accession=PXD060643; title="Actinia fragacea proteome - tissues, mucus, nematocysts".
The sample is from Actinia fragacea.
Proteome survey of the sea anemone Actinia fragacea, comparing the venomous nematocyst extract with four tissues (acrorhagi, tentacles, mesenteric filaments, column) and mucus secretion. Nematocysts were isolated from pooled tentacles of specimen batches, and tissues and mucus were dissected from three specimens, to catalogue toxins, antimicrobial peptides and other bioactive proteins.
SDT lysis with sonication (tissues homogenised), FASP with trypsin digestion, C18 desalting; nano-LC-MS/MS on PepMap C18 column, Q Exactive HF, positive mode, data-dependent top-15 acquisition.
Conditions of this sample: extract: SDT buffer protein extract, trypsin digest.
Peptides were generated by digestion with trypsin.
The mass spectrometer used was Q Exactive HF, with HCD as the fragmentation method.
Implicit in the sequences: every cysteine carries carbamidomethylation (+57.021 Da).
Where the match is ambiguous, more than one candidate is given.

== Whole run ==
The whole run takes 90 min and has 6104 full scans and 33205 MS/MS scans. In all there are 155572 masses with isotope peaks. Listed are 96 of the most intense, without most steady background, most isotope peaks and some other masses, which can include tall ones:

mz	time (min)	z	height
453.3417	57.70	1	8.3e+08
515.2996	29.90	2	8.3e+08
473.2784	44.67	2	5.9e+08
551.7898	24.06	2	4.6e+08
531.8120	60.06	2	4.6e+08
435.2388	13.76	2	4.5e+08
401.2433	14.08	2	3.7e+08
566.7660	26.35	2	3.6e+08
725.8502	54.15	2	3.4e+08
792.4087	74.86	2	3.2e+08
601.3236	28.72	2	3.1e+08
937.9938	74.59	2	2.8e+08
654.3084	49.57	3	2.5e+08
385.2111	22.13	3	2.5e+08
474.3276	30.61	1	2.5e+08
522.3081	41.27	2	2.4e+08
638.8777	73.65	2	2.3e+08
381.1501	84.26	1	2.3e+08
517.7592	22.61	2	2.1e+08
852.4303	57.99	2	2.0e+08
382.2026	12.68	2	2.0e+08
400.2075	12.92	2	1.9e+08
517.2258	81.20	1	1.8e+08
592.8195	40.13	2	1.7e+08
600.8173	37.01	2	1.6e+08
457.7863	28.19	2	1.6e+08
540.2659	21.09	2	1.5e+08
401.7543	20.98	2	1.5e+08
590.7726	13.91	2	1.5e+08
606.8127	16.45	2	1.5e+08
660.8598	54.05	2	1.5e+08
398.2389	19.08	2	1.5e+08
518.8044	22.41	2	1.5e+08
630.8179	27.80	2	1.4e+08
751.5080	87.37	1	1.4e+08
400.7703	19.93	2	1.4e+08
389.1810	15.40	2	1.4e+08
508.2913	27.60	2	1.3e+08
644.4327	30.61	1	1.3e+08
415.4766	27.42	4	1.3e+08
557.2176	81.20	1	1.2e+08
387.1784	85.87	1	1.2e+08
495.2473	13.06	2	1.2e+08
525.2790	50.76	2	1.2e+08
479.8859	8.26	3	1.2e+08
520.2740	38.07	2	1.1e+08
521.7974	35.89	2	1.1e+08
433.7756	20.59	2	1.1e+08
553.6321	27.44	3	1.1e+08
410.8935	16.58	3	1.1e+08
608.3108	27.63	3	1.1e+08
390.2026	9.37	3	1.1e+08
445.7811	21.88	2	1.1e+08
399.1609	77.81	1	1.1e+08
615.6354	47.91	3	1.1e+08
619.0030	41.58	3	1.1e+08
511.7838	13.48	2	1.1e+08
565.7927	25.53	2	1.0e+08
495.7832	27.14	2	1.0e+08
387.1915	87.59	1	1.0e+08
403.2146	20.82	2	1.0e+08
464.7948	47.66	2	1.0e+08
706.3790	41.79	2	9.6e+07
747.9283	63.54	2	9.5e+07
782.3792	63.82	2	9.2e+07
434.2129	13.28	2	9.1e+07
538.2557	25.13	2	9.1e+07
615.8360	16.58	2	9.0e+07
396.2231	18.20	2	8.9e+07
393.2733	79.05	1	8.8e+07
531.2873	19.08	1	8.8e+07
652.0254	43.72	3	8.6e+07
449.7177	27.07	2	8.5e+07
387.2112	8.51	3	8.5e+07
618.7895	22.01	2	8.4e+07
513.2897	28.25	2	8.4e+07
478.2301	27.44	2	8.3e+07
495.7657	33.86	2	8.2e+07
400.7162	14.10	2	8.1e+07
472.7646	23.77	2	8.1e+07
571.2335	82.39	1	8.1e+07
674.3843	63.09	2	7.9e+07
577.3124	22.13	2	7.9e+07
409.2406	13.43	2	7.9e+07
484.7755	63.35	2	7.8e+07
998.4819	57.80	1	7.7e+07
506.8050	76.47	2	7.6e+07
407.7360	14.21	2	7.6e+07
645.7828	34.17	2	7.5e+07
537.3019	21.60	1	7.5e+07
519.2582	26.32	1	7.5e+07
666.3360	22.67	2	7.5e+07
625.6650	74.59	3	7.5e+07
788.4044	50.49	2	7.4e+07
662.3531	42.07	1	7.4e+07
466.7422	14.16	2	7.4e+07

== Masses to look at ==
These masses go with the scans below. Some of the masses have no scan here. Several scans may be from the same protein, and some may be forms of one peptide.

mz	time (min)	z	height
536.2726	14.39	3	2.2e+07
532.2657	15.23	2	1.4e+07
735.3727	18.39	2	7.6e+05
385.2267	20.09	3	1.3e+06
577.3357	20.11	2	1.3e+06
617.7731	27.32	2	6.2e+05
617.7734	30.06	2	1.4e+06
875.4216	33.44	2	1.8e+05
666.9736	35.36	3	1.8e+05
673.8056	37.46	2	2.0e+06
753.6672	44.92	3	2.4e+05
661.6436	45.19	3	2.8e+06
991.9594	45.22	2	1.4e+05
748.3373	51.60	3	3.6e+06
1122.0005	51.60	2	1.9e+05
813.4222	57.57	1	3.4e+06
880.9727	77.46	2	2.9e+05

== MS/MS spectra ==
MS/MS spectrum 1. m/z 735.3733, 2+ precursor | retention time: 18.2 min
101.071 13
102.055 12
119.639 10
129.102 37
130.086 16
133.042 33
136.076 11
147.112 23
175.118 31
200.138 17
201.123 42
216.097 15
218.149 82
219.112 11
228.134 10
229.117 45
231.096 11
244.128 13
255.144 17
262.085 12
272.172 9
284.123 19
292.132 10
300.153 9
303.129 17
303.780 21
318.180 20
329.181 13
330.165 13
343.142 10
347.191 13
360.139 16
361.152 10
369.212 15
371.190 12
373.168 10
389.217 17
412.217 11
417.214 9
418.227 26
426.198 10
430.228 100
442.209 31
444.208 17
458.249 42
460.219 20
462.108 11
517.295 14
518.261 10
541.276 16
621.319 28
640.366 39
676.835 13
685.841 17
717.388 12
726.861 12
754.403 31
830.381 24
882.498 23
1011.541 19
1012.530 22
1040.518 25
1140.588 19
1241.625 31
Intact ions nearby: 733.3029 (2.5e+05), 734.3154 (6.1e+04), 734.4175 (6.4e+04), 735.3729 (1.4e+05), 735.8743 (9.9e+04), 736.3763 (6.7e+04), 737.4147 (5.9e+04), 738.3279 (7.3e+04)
Candidates, best first: {"VETEEKNPLPDAK": "high, 99%"}
Protein: Microtubule-associated protein futsch-like (LOC116298974, A0A6P8ICI1, Actinia tenebrosa)
Explained peaks: {"immonium E": 102.06, "y1-H2O": 129.10, "y1-NH3": 130.09, "y1": 147.11, "y2-H2O": 200.14, "a2": 201.12, "y2": 218.15, "b2": 229.12, "internal ET": 231.10, "internal PDA": 284.12, "b3": 330.17, "internal ETE": 360.14, "y4-H2O": 412.22, "y4": 430.23, "y11(2+)": 621.32, "y6": 640.37, "y12-H2O(2+)": 676.84, "y12(2+)": 685.84, "precursor-NH3(2+)": 726.86, "y7": 754.40, "b7": 830.38, "y8": 882.50, "y9": 1011.54, "a9": 1012.53, "b9": 1040.52, "y10": 1140.59, "y11": 1241.63}

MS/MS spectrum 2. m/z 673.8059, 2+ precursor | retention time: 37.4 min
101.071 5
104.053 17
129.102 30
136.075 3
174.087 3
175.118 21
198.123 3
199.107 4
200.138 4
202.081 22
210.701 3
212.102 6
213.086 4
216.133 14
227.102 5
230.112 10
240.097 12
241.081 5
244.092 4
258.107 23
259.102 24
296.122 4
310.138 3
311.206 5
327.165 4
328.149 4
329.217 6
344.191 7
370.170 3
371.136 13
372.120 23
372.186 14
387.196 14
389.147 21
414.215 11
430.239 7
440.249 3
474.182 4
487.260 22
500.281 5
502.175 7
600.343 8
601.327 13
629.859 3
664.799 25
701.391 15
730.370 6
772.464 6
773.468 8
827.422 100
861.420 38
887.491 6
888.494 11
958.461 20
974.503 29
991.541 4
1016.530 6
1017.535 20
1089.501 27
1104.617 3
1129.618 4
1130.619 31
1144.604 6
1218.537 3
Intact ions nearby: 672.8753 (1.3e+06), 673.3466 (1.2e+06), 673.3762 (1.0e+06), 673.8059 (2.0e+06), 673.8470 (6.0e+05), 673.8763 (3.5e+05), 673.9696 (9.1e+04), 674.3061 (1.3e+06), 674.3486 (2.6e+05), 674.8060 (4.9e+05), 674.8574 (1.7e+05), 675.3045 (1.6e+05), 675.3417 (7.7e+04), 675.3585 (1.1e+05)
Candidates, best first: {"QEMMPETLPDR": "high, 99%"}
Protein: Microtubule-associated protein futsch-like (LOC116298974, A0A6P8ICI1, Actinia tenebrosa)
Explained peaks: {"a1": 101.07, "immonium M": 104.05, "y1": 175.12, "internal PE-CO": 199.11, "internal PD": 213.09, "internal PE": 227.10, "a2": 230.11, "b2-H2O": 240.10, "b2-NH3": 241.08, "b2": 258.11, "internal PET-H2O": 310.14, "internal PET": 328.15, "y3-NH3": 370.17, "b3-H2O": 371.14, "b3-NH3": 372.12, "y3": 387.20, "b3": 389.15, "y7(2+)": 414.22, "y4": 500.28, "b4-H2O": 502.18, "y5": 601.33, "precursor-H2O(2+)": 664.80, "y6": 730.37, "y7": 827.42, "y8": 958.46, "y9": 1089.50, "y10": 1218.54}
Probable second peptide in the scan: NSGLICTIGPASR (2+), giving b2 202.08, b3 259.10, b4 372.19, y4 430.24, y5 487.26, y6 600.34, y7 701.39, y8 861.42, y9 974.50, y11 1144.60

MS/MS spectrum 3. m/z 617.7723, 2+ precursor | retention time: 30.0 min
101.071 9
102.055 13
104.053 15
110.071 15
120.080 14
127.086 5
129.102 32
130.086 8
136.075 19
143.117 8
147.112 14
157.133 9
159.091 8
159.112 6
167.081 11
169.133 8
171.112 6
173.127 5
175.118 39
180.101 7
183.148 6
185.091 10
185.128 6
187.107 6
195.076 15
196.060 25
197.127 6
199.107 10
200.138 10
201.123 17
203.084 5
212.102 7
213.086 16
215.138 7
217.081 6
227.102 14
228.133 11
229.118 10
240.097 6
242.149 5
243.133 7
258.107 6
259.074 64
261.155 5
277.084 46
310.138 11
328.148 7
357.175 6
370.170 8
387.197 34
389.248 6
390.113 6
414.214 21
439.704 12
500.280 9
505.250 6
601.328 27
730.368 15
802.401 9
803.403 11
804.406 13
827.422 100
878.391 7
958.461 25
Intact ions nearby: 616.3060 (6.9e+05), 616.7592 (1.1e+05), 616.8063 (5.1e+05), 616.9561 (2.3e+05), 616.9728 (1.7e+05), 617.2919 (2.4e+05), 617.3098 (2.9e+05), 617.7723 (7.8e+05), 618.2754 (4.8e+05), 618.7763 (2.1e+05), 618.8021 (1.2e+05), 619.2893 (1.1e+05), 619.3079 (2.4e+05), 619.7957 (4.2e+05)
Against scan 2, this peptide measures about 112.07 Da lighter. Recurring here: that scan's y1, y3, y4, y5, y6, y7, y7(2+) and y8. Shifted by that mass: scan 2's b3 to 277.08 (b2 here).
Candidates, best first: {"EM[Oxidation]MPETLPDR": "high, 99%"}
Protein: Microtubule-associated protein futsch-like (LOC116298974, A0A6P8ICI1, Actinia tenebrosa)
Explained peaks: {"a1": 102.06, "immonium M": 104.05, "y1": 175.12, "internal TL-H2O": 197.13, "internal PE-CO": 199.11, "b2-CH4SO": 213.09, "internal TL": 215.14, "internal PE": 227.10, "b2-H2O": 259.07, "b2": 277.08, "internal PET-H2O": 310.14, "internal PET": 328.15, "y6-NH3(2+)": 357.18, "y3-NH3": 370.17, "y3": 387.20, "b3-H2O": 390.11, "y7(2+)": 414.21, "y4": 500.28, "y5": 601.33, "y6": 730.37, "y7": 827.42, "y8": 958.46}

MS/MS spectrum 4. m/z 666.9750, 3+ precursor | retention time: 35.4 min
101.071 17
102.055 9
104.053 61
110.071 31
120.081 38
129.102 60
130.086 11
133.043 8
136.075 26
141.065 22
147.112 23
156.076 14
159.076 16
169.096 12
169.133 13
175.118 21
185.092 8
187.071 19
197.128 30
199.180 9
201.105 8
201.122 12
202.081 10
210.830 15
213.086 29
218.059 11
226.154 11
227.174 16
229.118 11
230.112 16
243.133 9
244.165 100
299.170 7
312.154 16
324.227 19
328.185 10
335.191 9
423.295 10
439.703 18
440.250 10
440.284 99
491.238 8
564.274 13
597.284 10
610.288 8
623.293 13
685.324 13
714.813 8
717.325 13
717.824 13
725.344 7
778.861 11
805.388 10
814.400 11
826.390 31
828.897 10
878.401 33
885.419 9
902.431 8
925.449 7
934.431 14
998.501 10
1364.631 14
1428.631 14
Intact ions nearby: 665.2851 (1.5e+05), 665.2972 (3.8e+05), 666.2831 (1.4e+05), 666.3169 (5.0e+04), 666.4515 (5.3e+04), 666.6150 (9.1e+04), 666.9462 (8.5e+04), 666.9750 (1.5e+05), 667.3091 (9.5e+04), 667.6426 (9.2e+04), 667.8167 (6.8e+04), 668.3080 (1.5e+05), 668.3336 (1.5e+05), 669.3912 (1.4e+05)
Candidates, best first: {"MPDVKPDM[Oxidation]SGVTQFDSTK": "fairly high, 90%", "MPDVKP[Oxidation]DMSGVTQFDSTK": "very low, 10%"}
Protein: Microtubule-associated protein futsch-like (LOC116298974, A0A6P8ICI1, Actinia tenebrosa)
Explained peaks for the leading candidate: {"immonium Q": 101.07, "immonium M": 104.05, "immonium F": 120.08, "y1-H2O": 129.10, "y1-NH3": 130.09, "y1": 147.11, "a2": 201.11, "internal PDV": 312.15, "y3": 335.19, "internal PDVK": 440.25, "y5": 597.28, "y17(3+)": 623.29, "y13(2+)": 714.81, "y6": 725.34, "y14(2+)": 778.86, "y7": 826.39, "y17-CH4SO(2+)": 902.43, "y8": 925.45, "y17(2+)": 934.43, "y13-CH4SO": 1364.63, "y13": 1428.63}

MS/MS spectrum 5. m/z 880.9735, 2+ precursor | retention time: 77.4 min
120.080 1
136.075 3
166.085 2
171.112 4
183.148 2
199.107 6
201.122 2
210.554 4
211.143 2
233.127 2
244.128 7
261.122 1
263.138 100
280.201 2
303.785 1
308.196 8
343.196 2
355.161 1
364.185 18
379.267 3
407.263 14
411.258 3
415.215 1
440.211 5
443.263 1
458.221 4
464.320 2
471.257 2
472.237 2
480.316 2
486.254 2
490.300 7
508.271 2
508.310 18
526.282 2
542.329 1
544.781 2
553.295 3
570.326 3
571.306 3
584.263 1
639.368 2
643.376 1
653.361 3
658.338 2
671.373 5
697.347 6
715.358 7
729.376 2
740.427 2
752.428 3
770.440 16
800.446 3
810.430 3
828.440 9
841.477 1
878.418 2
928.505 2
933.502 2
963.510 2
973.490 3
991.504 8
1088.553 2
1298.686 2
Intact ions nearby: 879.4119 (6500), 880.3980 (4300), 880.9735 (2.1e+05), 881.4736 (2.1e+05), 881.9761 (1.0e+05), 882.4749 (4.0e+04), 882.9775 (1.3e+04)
Candidates, best first: {"SGVVDLSGIYPPIVTPF": "high, 99%"}
Protein: 4-hydroxy-2-oxoglutarate aldolase, mitochondrial (LOC116307006, A0A6P8J0M2, Actinia tenebrosa)
Explained peaks: {"immonium F": 120.08, "immonium Y": 136.08, "y1": 166.09, "internal GI": 171.11, "internal PI-CO": 183.15, "internal TP": 199.11, "internal LS": 201.12, "internal PI": 211.14, "internal YP-CO": 233.13, "b3": 244.13, "internal YP": 261.12, "y2": 263.14, "internal PPI": 308.20, "b4": 343.20, "y3": 364.19, "internal PPIV": 407.26, "internal PIVT": 411.26, "internal VDLS": 415.22, "b5-H2O": 440.21, "b5": 458.22, "internal IYPP": 471.26, "internal PPIVT": 508.31, "b6-H2O": 553.30, "b6": 571.31, "b7": 658.34, "b8-H2O": 697.35, "b8": 715.36, "y7-H2O": 752.43, "y7": 770.44, "a9": 800.45, "b9-H2O": 810.43, "b9": 828.44, "y8": 933.50, "a10": 963.51, "b10-H2O": 973.49, "b10": 991.50, "b11": 1088.55, "b13": 1298.69}

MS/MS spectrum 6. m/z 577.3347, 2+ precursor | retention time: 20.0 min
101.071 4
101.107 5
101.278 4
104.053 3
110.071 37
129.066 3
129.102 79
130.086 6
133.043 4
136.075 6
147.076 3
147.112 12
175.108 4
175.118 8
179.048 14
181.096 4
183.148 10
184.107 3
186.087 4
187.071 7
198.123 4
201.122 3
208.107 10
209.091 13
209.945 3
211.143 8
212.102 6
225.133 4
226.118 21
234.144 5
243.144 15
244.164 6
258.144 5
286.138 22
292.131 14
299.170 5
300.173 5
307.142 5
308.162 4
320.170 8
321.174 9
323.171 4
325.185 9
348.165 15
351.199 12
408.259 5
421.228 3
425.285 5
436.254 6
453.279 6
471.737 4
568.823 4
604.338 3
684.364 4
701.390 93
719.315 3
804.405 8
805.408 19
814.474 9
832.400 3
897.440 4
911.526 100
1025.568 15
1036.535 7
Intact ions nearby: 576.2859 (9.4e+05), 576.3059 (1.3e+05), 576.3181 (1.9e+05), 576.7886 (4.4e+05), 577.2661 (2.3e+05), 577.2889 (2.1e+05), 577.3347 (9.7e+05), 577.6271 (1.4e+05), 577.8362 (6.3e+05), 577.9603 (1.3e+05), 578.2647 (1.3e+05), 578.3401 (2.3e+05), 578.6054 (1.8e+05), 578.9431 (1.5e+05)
Candidates, best first: {"KNPLPSAGTLR": "high, 99%"}
Protein: Microtubule-associated protein futsch-like (LOC116298974, A0A6P8ICI1, Actinia tenebrosa)
Explained peaks: {"internal AG-CO": 101.07, "a1": 101.11, "internal AG": 129.07, "y1": 175.12, "internal PL-CO": 183.15, "internal NP-CO": 184.11, "internal PL": 211.14, "internal NP": 212.10, "b2-H2O": 225.13, "b2-NH3": 226.12, "b2": 243.14, "b3-NH3": 323.17, "internal NPL": 325.19, "y7(2+)": 351.20, "a4": 425.29, "b4-NH3": 436.25, "b4": 453.28, "precursor-NH3(2+)": 568.82, "y6": 604.34, "y7-NH3": 684.36, "y7": 701.39, "y8": 814.47, "y9": 911.53, "y10": 1025.57}

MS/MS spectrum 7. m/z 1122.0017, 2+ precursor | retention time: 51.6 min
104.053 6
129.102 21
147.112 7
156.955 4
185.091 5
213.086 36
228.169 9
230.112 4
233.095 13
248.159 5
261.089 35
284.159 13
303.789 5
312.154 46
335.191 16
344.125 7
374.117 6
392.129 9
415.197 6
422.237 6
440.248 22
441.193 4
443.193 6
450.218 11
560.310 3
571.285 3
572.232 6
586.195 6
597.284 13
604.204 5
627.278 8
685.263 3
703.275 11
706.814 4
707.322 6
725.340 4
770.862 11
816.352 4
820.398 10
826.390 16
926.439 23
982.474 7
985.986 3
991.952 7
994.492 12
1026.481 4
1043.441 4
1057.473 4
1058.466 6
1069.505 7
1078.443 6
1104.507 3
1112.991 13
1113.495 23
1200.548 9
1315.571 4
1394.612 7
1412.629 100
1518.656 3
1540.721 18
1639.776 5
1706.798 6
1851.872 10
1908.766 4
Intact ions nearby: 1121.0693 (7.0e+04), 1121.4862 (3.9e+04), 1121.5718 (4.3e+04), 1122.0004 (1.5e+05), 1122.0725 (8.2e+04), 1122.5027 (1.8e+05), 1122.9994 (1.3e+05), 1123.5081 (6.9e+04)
Relative to scan 4, this peptide measures about 244.09 Da heavier. Shared peaks include that scan's y1, y3, y5, y6 and y7.
Candidates, best first: {"EMMPDVKPDMSGVTQFDSTK": "high, 99%"}
Protein: Microtubule-associated protein futsch-like (LOC116298974, A0A6P8ICI1, Actinia tenebrosa)
Explained peaks: {"immonium M": 104.05, "y1-H2O": 129.10, "y1": 147.11, "internal PD-CO": 185.09, "internal PD": 213.09, "internal VK": 228.17, "internal TQ": 230.11, "a2": 233.10, "y2": 248.16, "b2": 261.09, "internal PDV": 312.15, "y3": 335.19, "internal MPD": 344.13, "b3-H2O": 374.12, "b3": 392.13, "internal PDVK": 440.25, "internal MPDV": 443.19, "y4": 450.22, "b5-H2O": 586.20, "y5": 597.28, "b5": 604.20, "b6-H2O": 685.26, "b6": 703.28, "y13(2+)": 706.81, "y6-H2O": 707.32, "y6": 725.34, "y14(2+)": 770.86, "y15(2+)": 820.40, "y7": 826.39, "y17(2+)": 926.44, "y9": 982.47, "y18(2+)": 991.95, "b9": 1043.44, "y19(2+)": 1057.47, "y10": 1069.51, "precursor-H2O(2+)": 1112.99, "precursor-NH3(2+)": 1113.50, "y11": 1200.55, "y12": 1315.57, "y13-H2O": 1394.61, "y13": 1412.63, "b14": 1518.66, "y14": 1540.72, "y15": 1639.78, "y17": 1851.87}

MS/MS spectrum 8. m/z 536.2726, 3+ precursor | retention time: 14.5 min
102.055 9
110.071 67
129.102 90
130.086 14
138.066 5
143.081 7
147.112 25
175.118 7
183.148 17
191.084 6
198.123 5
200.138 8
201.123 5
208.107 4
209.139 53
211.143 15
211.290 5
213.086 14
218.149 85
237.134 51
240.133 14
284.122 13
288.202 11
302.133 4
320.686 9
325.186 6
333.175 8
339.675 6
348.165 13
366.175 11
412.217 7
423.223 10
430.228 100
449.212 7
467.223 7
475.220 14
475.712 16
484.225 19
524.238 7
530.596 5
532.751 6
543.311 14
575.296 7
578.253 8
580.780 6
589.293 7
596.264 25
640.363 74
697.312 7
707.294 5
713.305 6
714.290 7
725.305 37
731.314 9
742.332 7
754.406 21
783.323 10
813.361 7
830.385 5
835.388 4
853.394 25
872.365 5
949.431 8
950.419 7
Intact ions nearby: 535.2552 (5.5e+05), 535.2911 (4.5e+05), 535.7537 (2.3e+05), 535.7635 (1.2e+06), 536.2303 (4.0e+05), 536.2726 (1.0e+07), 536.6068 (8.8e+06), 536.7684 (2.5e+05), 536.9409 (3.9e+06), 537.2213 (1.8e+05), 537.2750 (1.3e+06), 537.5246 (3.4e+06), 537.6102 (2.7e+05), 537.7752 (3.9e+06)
Relative to scan 1, the neutral mass is about 137.06 Da heavier. The peaks in common include that scan's y1, y2, y4, y6 and y7. Shifted by that mass: that scan's b2 to 366.18 (b3 here), b3 to 467.22 (b4 here).
Candidates, best first: {"HVETEEKNPLPDAK": "high, 99%"}
Protein: Microtubule-associated protein futsch-like (LOC116298974, A0A6P8ICI1, Actinia tenebrosa)
Explained peaks: {"immonium E": 102.06, "immonium H": 110.07, "y1-H2O": 129.10, "y1-NH3": 130.09, "y1": 147.11, "internal PL-CO": 183.15, "y2-H2O": 200.14, "y2-NH3": 201.12, "a2": 209.14, "internal PL": 211.14, "internal PD": 213.09, "y2": 218.15, "b2": 237.13, "internal PDA": 284.12, "y6(2+)": 320.69, "internal NPL": 325.19, "y3": 333.18, "b3-H2O": 348.17, "b3": 366.18, "y4-H2O": 412.22, "internal PLPD": 423.22, "y4": 430.23, "b4-H2O": 449.21, "b4": 467.22, "b8-H2O(2+)": 475.22, "b8-NH3(2+)": 475.71, "b8(2+)": 484.23, "b9-NH3(2+)": 524.24, "precursor-NH3(3+)": 530.60, "b9(2+)": 532.75, "y5": 543.31, "b5-H2O": 578.25, "b10-NH3(2+)": 580.78, "b10(2+)": 589.29, "b5": 596.26, "y6": 640.36, "a6": 697.31, "b6-H2O": 707.29, "b6": 725.31, "y7": 754.41, "b7-H2O": 835.39, "b7": 853.39, "b8-H2O": 949.43, "b8-NH3": 950.42}

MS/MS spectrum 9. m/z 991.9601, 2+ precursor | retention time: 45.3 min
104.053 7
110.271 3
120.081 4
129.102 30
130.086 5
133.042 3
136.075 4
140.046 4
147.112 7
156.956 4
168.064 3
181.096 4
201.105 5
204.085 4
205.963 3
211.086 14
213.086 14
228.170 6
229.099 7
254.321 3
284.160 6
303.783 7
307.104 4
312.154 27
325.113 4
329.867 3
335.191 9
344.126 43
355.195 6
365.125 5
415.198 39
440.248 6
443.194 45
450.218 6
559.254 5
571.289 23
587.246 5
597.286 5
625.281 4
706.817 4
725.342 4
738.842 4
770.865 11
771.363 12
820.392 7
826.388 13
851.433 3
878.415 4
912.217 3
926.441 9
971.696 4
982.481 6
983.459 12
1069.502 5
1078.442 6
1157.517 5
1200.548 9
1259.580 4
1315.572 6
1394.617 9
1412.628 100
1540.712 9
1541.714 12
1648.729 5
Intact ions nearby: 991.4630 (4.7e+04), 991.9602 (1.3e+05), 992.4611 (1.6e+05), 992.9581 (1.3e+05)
Relative to scan 4, this peptide measures about 16.00 Da lighter. Shared peaks include scan 4's y1, y3, y5, y6 and y7. Moved by the same mass, divided by the ion's charge: that scan's y13 to 1412.63, y13(2+) to 706.82, y14(2+) to 770.87, y17(2+) to 926.44.
Candidates, best first: {"MPDVKPDMSGVTQFDSTK": "high, 99%"}
Protein: Microtubule-associated protein futsch-like (LOC116298974, A0A6P8ICI1, Actinia tenebrosa)
Explained peaks: {"immonium M": 104.05, "immonium F": 120.08, "y1-H2O": 129.10, "y1-NH3": 130.09, "y1": 147.11, "a2": 201.11, "b2-H2O": 211.09, "internal PD": 213.09, "internal VK": 228.17, "b2": 229.10, "internal PDV": 312.15, "y3": 335.19, "b3": 344.13, "a4": 415.20, "internal PDVK": 440.25, "b4": 443.19, "y4": 450.22, "b5": 571.29, "internal PDMSGV": 587.25, "y5": 597.29, "y13(2+)": 706.82, "y6": 725.34, "y14(2+)": 770.87, "y14(2+) 13C": 771.36, "y15(2+)": 820.39, "y7": 826.39, "y17(2+)": 926.44, "y9": 982.48, "precursor-NH3(2+)": 983.46, "y10": 1069.50, "b11": 1157.52, "y11": 1200.55, "y12": 1315.57, "y13-H2O": 1394.62, "y13": 1412.63, "y14": 1540.71, "y14 13C": 1541.71, "b15": 1648.73}

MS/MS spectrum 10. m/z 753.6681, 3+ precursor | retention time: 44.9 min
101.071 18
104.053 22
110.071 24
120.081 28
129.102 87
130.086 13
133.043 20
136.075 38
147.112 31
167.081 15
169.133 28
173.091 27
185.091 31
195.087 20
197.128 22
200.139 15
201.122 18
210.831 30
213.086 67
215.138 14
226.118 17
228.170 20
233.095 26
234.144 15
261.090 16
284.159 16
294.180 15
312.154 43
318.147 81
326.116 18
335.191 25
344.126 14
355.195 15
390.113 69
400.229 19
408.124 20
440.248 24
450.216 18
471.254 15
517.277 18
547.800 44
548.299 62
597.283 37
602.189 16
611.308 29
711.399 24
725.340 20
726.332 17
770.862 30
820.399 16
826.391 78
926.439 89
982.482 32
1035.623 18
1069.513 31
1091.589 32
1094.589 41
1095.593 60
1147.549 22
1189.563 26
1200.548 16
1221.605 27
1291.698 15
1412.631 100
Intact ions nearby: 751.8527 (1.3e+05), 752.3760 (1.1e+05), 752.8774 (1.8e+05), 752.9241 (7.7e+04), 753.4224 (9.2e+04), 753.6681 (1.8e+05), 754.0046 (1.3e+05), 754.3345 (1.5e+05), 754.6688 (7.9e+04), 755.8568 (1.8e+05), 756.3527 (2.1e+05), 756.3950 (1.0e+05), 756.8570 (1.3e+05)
Relative to scan 7, this peptide measures about 15.99 Da heavier. The peaks in common include that scan's y7, y9, y10, y11, y13, y14(2+), y15(2+) and y17(2+). Moved by the same mass: scan 7's b3 to 408.12.
Candidates, best first: {"EMM[Oxidation]PDVKPDMSGVTQFDSTK": "high, 98%"}
Protein: Microtubule-associated protein futsch-like (LOC116298974, A0A6P8ICI1, Actinia tenebrosa)
Explained peaks: {"immonium Q": 101.07, "immonium M": 104.05, "immonium F": 120.08, "y1-H2O": 129.10, "y1-NH3": 130.09, "y1": 147.11, "a2": 233.10, "b2": 261.09, "internal PDV": 312.15, "y3": 335.19, "b3-CH4SO": 344.13, "b3-H2O": 390.11, "b3": 408.12, "internal PDVK": 440.25, "y4": 450.22, "y5": 597.28, "b5-H2O": 602.19, "y6": 725.34, "y14(2+)": 770.86, "y15(2+)": 820.40, "y7": 826.39, "y17(2+)": 926.44, "y9": 982.48, "y10": 1069.51, "y11": 1200.55, "y13": 1412.63}

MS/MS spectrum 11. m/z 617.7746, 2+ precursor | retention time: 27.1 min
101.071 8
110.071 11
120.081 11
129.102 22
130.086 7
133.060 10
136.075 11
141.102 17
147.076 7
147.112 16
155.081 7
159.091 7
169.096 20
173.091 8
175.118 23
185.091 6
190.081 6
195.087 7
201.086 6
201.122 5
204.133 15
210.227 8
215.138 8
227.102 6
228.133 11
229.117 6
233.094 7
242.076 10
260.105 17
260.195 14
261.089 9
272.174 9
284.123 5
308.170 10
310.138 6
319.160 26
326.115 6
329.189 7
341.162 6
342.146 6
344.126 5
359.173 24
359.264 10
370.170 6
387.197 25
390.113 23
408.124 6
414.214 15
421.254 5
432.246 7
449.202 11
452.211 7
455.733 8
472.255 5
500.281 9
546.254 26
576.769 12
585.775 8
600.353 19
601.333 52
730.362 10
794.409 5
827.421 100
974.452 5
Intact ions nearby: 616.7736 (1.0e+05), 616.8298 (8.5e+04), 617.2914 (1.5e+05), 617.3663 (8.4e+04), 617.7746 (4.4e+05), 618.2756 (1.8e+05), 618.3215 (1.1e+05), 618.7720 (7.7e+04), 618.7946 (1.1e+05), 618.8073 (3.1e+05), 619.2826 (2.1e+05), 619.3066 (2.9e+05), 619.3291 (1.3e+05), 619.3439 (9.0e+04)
The same precursor as scan 3, but 3 min earlier. A modification may sit on another residue here, which would move the fragments between the two sites. Shared peaks include scan 3's y1, y3, y4, y5, y6, y7 and y7(2+).
Candidates, best first: {"EMM[Oxidation]PETLPDR": "high, 99%"}
Protein: Microtubule-associated protein futsch-like (LOC116298974, A0A6P8ICI1, Actinia tenebrosa)
Explained peaks: {"y1": 175.12, "a2": 233.09, "b2": 261.09, "b3-CH4SO": 344.13, "y3-NH3": 370.17, "y3": 387.20, "b3-H2O": 390.11, "b3": 408.12, "y7(2+)": 414.21, "y4": 500.28, "precursor-CH4SO(2+)": 585.78, "y5": 601.33, "y6": 730.36, "y7": 827.42, "y8": 974.45}

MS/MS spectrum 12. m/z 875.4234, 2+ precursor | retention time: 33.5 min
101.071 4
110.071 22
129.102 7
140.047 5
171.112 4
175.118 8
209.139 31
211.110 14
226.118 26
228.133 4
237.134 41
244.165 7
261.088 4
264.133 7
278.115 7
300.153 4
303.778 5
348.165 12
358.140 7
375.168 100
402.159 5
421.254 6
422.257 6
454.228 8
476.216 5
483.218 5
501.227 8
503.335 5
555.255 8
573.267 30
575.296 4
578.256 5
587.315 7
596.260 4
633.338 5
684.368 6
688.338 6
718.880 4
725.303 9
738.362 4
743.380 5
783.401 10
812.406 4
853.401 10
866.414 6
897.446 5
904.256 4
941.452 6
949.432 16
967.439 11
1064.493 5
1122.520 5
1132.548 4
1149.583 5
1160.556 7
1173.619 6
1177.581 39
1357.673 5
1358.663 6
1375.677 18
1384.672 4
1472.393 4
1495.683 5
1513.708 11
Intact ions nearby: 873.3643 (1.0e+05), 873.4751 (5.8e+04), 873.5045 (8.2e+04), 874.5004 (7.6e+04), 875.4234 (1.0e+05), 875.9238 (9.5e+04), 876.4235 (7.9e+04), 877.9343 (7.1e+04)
Candidates, best first: {"HVETEEKNPLPTPQM": "high, 99%"}
Protein: Microtubule-associated protein futsch-like (LOC116298974, A0A6P8ICI1, Actinia tenebrosa)
Explained peaks: {"immonium Q": 101.07, "immonium H": 110.07, "a2": 209.14, "internal PQ": 226.12, "b2": 237.13, "y2-NH3": 261.09, "y2": 278.12, "b3-H2O": 348.17, "y3-NH3": 358.14, "y3": 375.17, "y4": 476.22, "internal EEKN": 501.23, "y5-H2O": 555.26, "y5": 573.27, "b5-H2O": 578.26, "b5": 596.26, "b12(2+)": 688.34, "b6": 725.30, "y7": 783.40, "b7": 853.40, "precursor-H2O(2+)": 866.41, "y8": 897.45, "b8-H2O": 949.43, "b8": 967.44, "b9": 1064.49, "a10": 1149.58, "b10-NH3": 1160.56, "b10": 1177.58, "b12-H2O": 1357.67, "b12-NH3": 1358.66, "b12": 1375.68, "y12": 1384.67, "y13": 1513.71}

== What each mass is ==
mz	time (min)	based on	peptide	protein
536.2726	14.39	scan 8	HVETEEKNPLPDAK	Microtubule-associated protein futsch-like (A0A6P8ICI1)
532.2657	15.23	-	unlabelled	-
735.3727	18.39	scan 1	VETEEKNPLPDAK	Microtubule-associated protein futsch-like (A0A6P8ICI1)
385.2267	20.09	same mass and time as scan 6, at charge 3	KNPLPSAGTLR	Microtubule-associated protein futsch-like (A0A6P8ICI1)
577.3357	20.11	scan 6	KNPLPSAGTLR	Microtubule-associated protein futsch-like (A0A6P8ICI1)
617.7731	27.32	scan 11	EMM[Oxidation]PETLPDR	Microtubule-associated protein futsch-like (A0A6P8ICI1)
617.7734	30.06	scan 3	EM[Oxidation]MPETLPDR	Microtubule-associated protein futsch-like (A0A6P8ICI1)
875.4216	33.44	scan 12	HVETEEKNPLPTPQM	Microtubule-associated protein futsch-like (A0A6P8ICI1)
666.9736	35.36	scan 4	MPDVKPDM[Oxidation]SGVTQFDSTK (site uncertain)	Microtubule-associated protein futsch-like (A0A6P8ICI1)
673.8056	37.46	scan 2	QEMMPETLPDR	Microtubule-associated protein futsch-like (A0A6P8ICI1)
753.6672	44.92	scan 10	EMM[Oxidation]PDVKPDMSGVTQFDSTK	Microtubule-associated protein futsch-like (A0A6P8ICI1)
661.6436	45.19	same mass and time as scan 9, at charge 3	MPDVKPDMSGVTQFDSTK	Microtubule-associated protein futsch-like (A0A6P8ICI1)
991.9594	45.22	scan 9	MPDVKPDMSGVTQFDSTK	Microtubule-associated protein futsch-like (A0A6P8ICI1)
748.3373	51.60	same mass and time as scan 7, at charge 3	EMMPDVKPDMSGVTQFDSTK	Microtubule-associated protein futsch-like (A0A6P8ICI1)
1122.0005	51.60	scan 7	EMMPDVKPDMSGVTQFDSTK	Microtubule-associated protein futsch-like (A0A6P8ICI1)
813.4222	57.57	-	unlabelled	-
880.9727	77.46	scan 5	SGVVDLSGIYPPIVTPF	4-hydroxy-2-oxoglutarate aldolase, mitochondrial (A0A6P8J0M2)

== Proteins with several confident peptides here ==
- Scans 1, 2, 3, 4, 6, 7, 8, 9, 10, 11 and 12: 8 peptides of Microtubule-associated protein futsch-like (LOC116298974, A0A6P8ICI1, Actinia tenebrosa). These scans cover residues 116-135, 174-188, 256-277 and 326-339 of its 348 residues.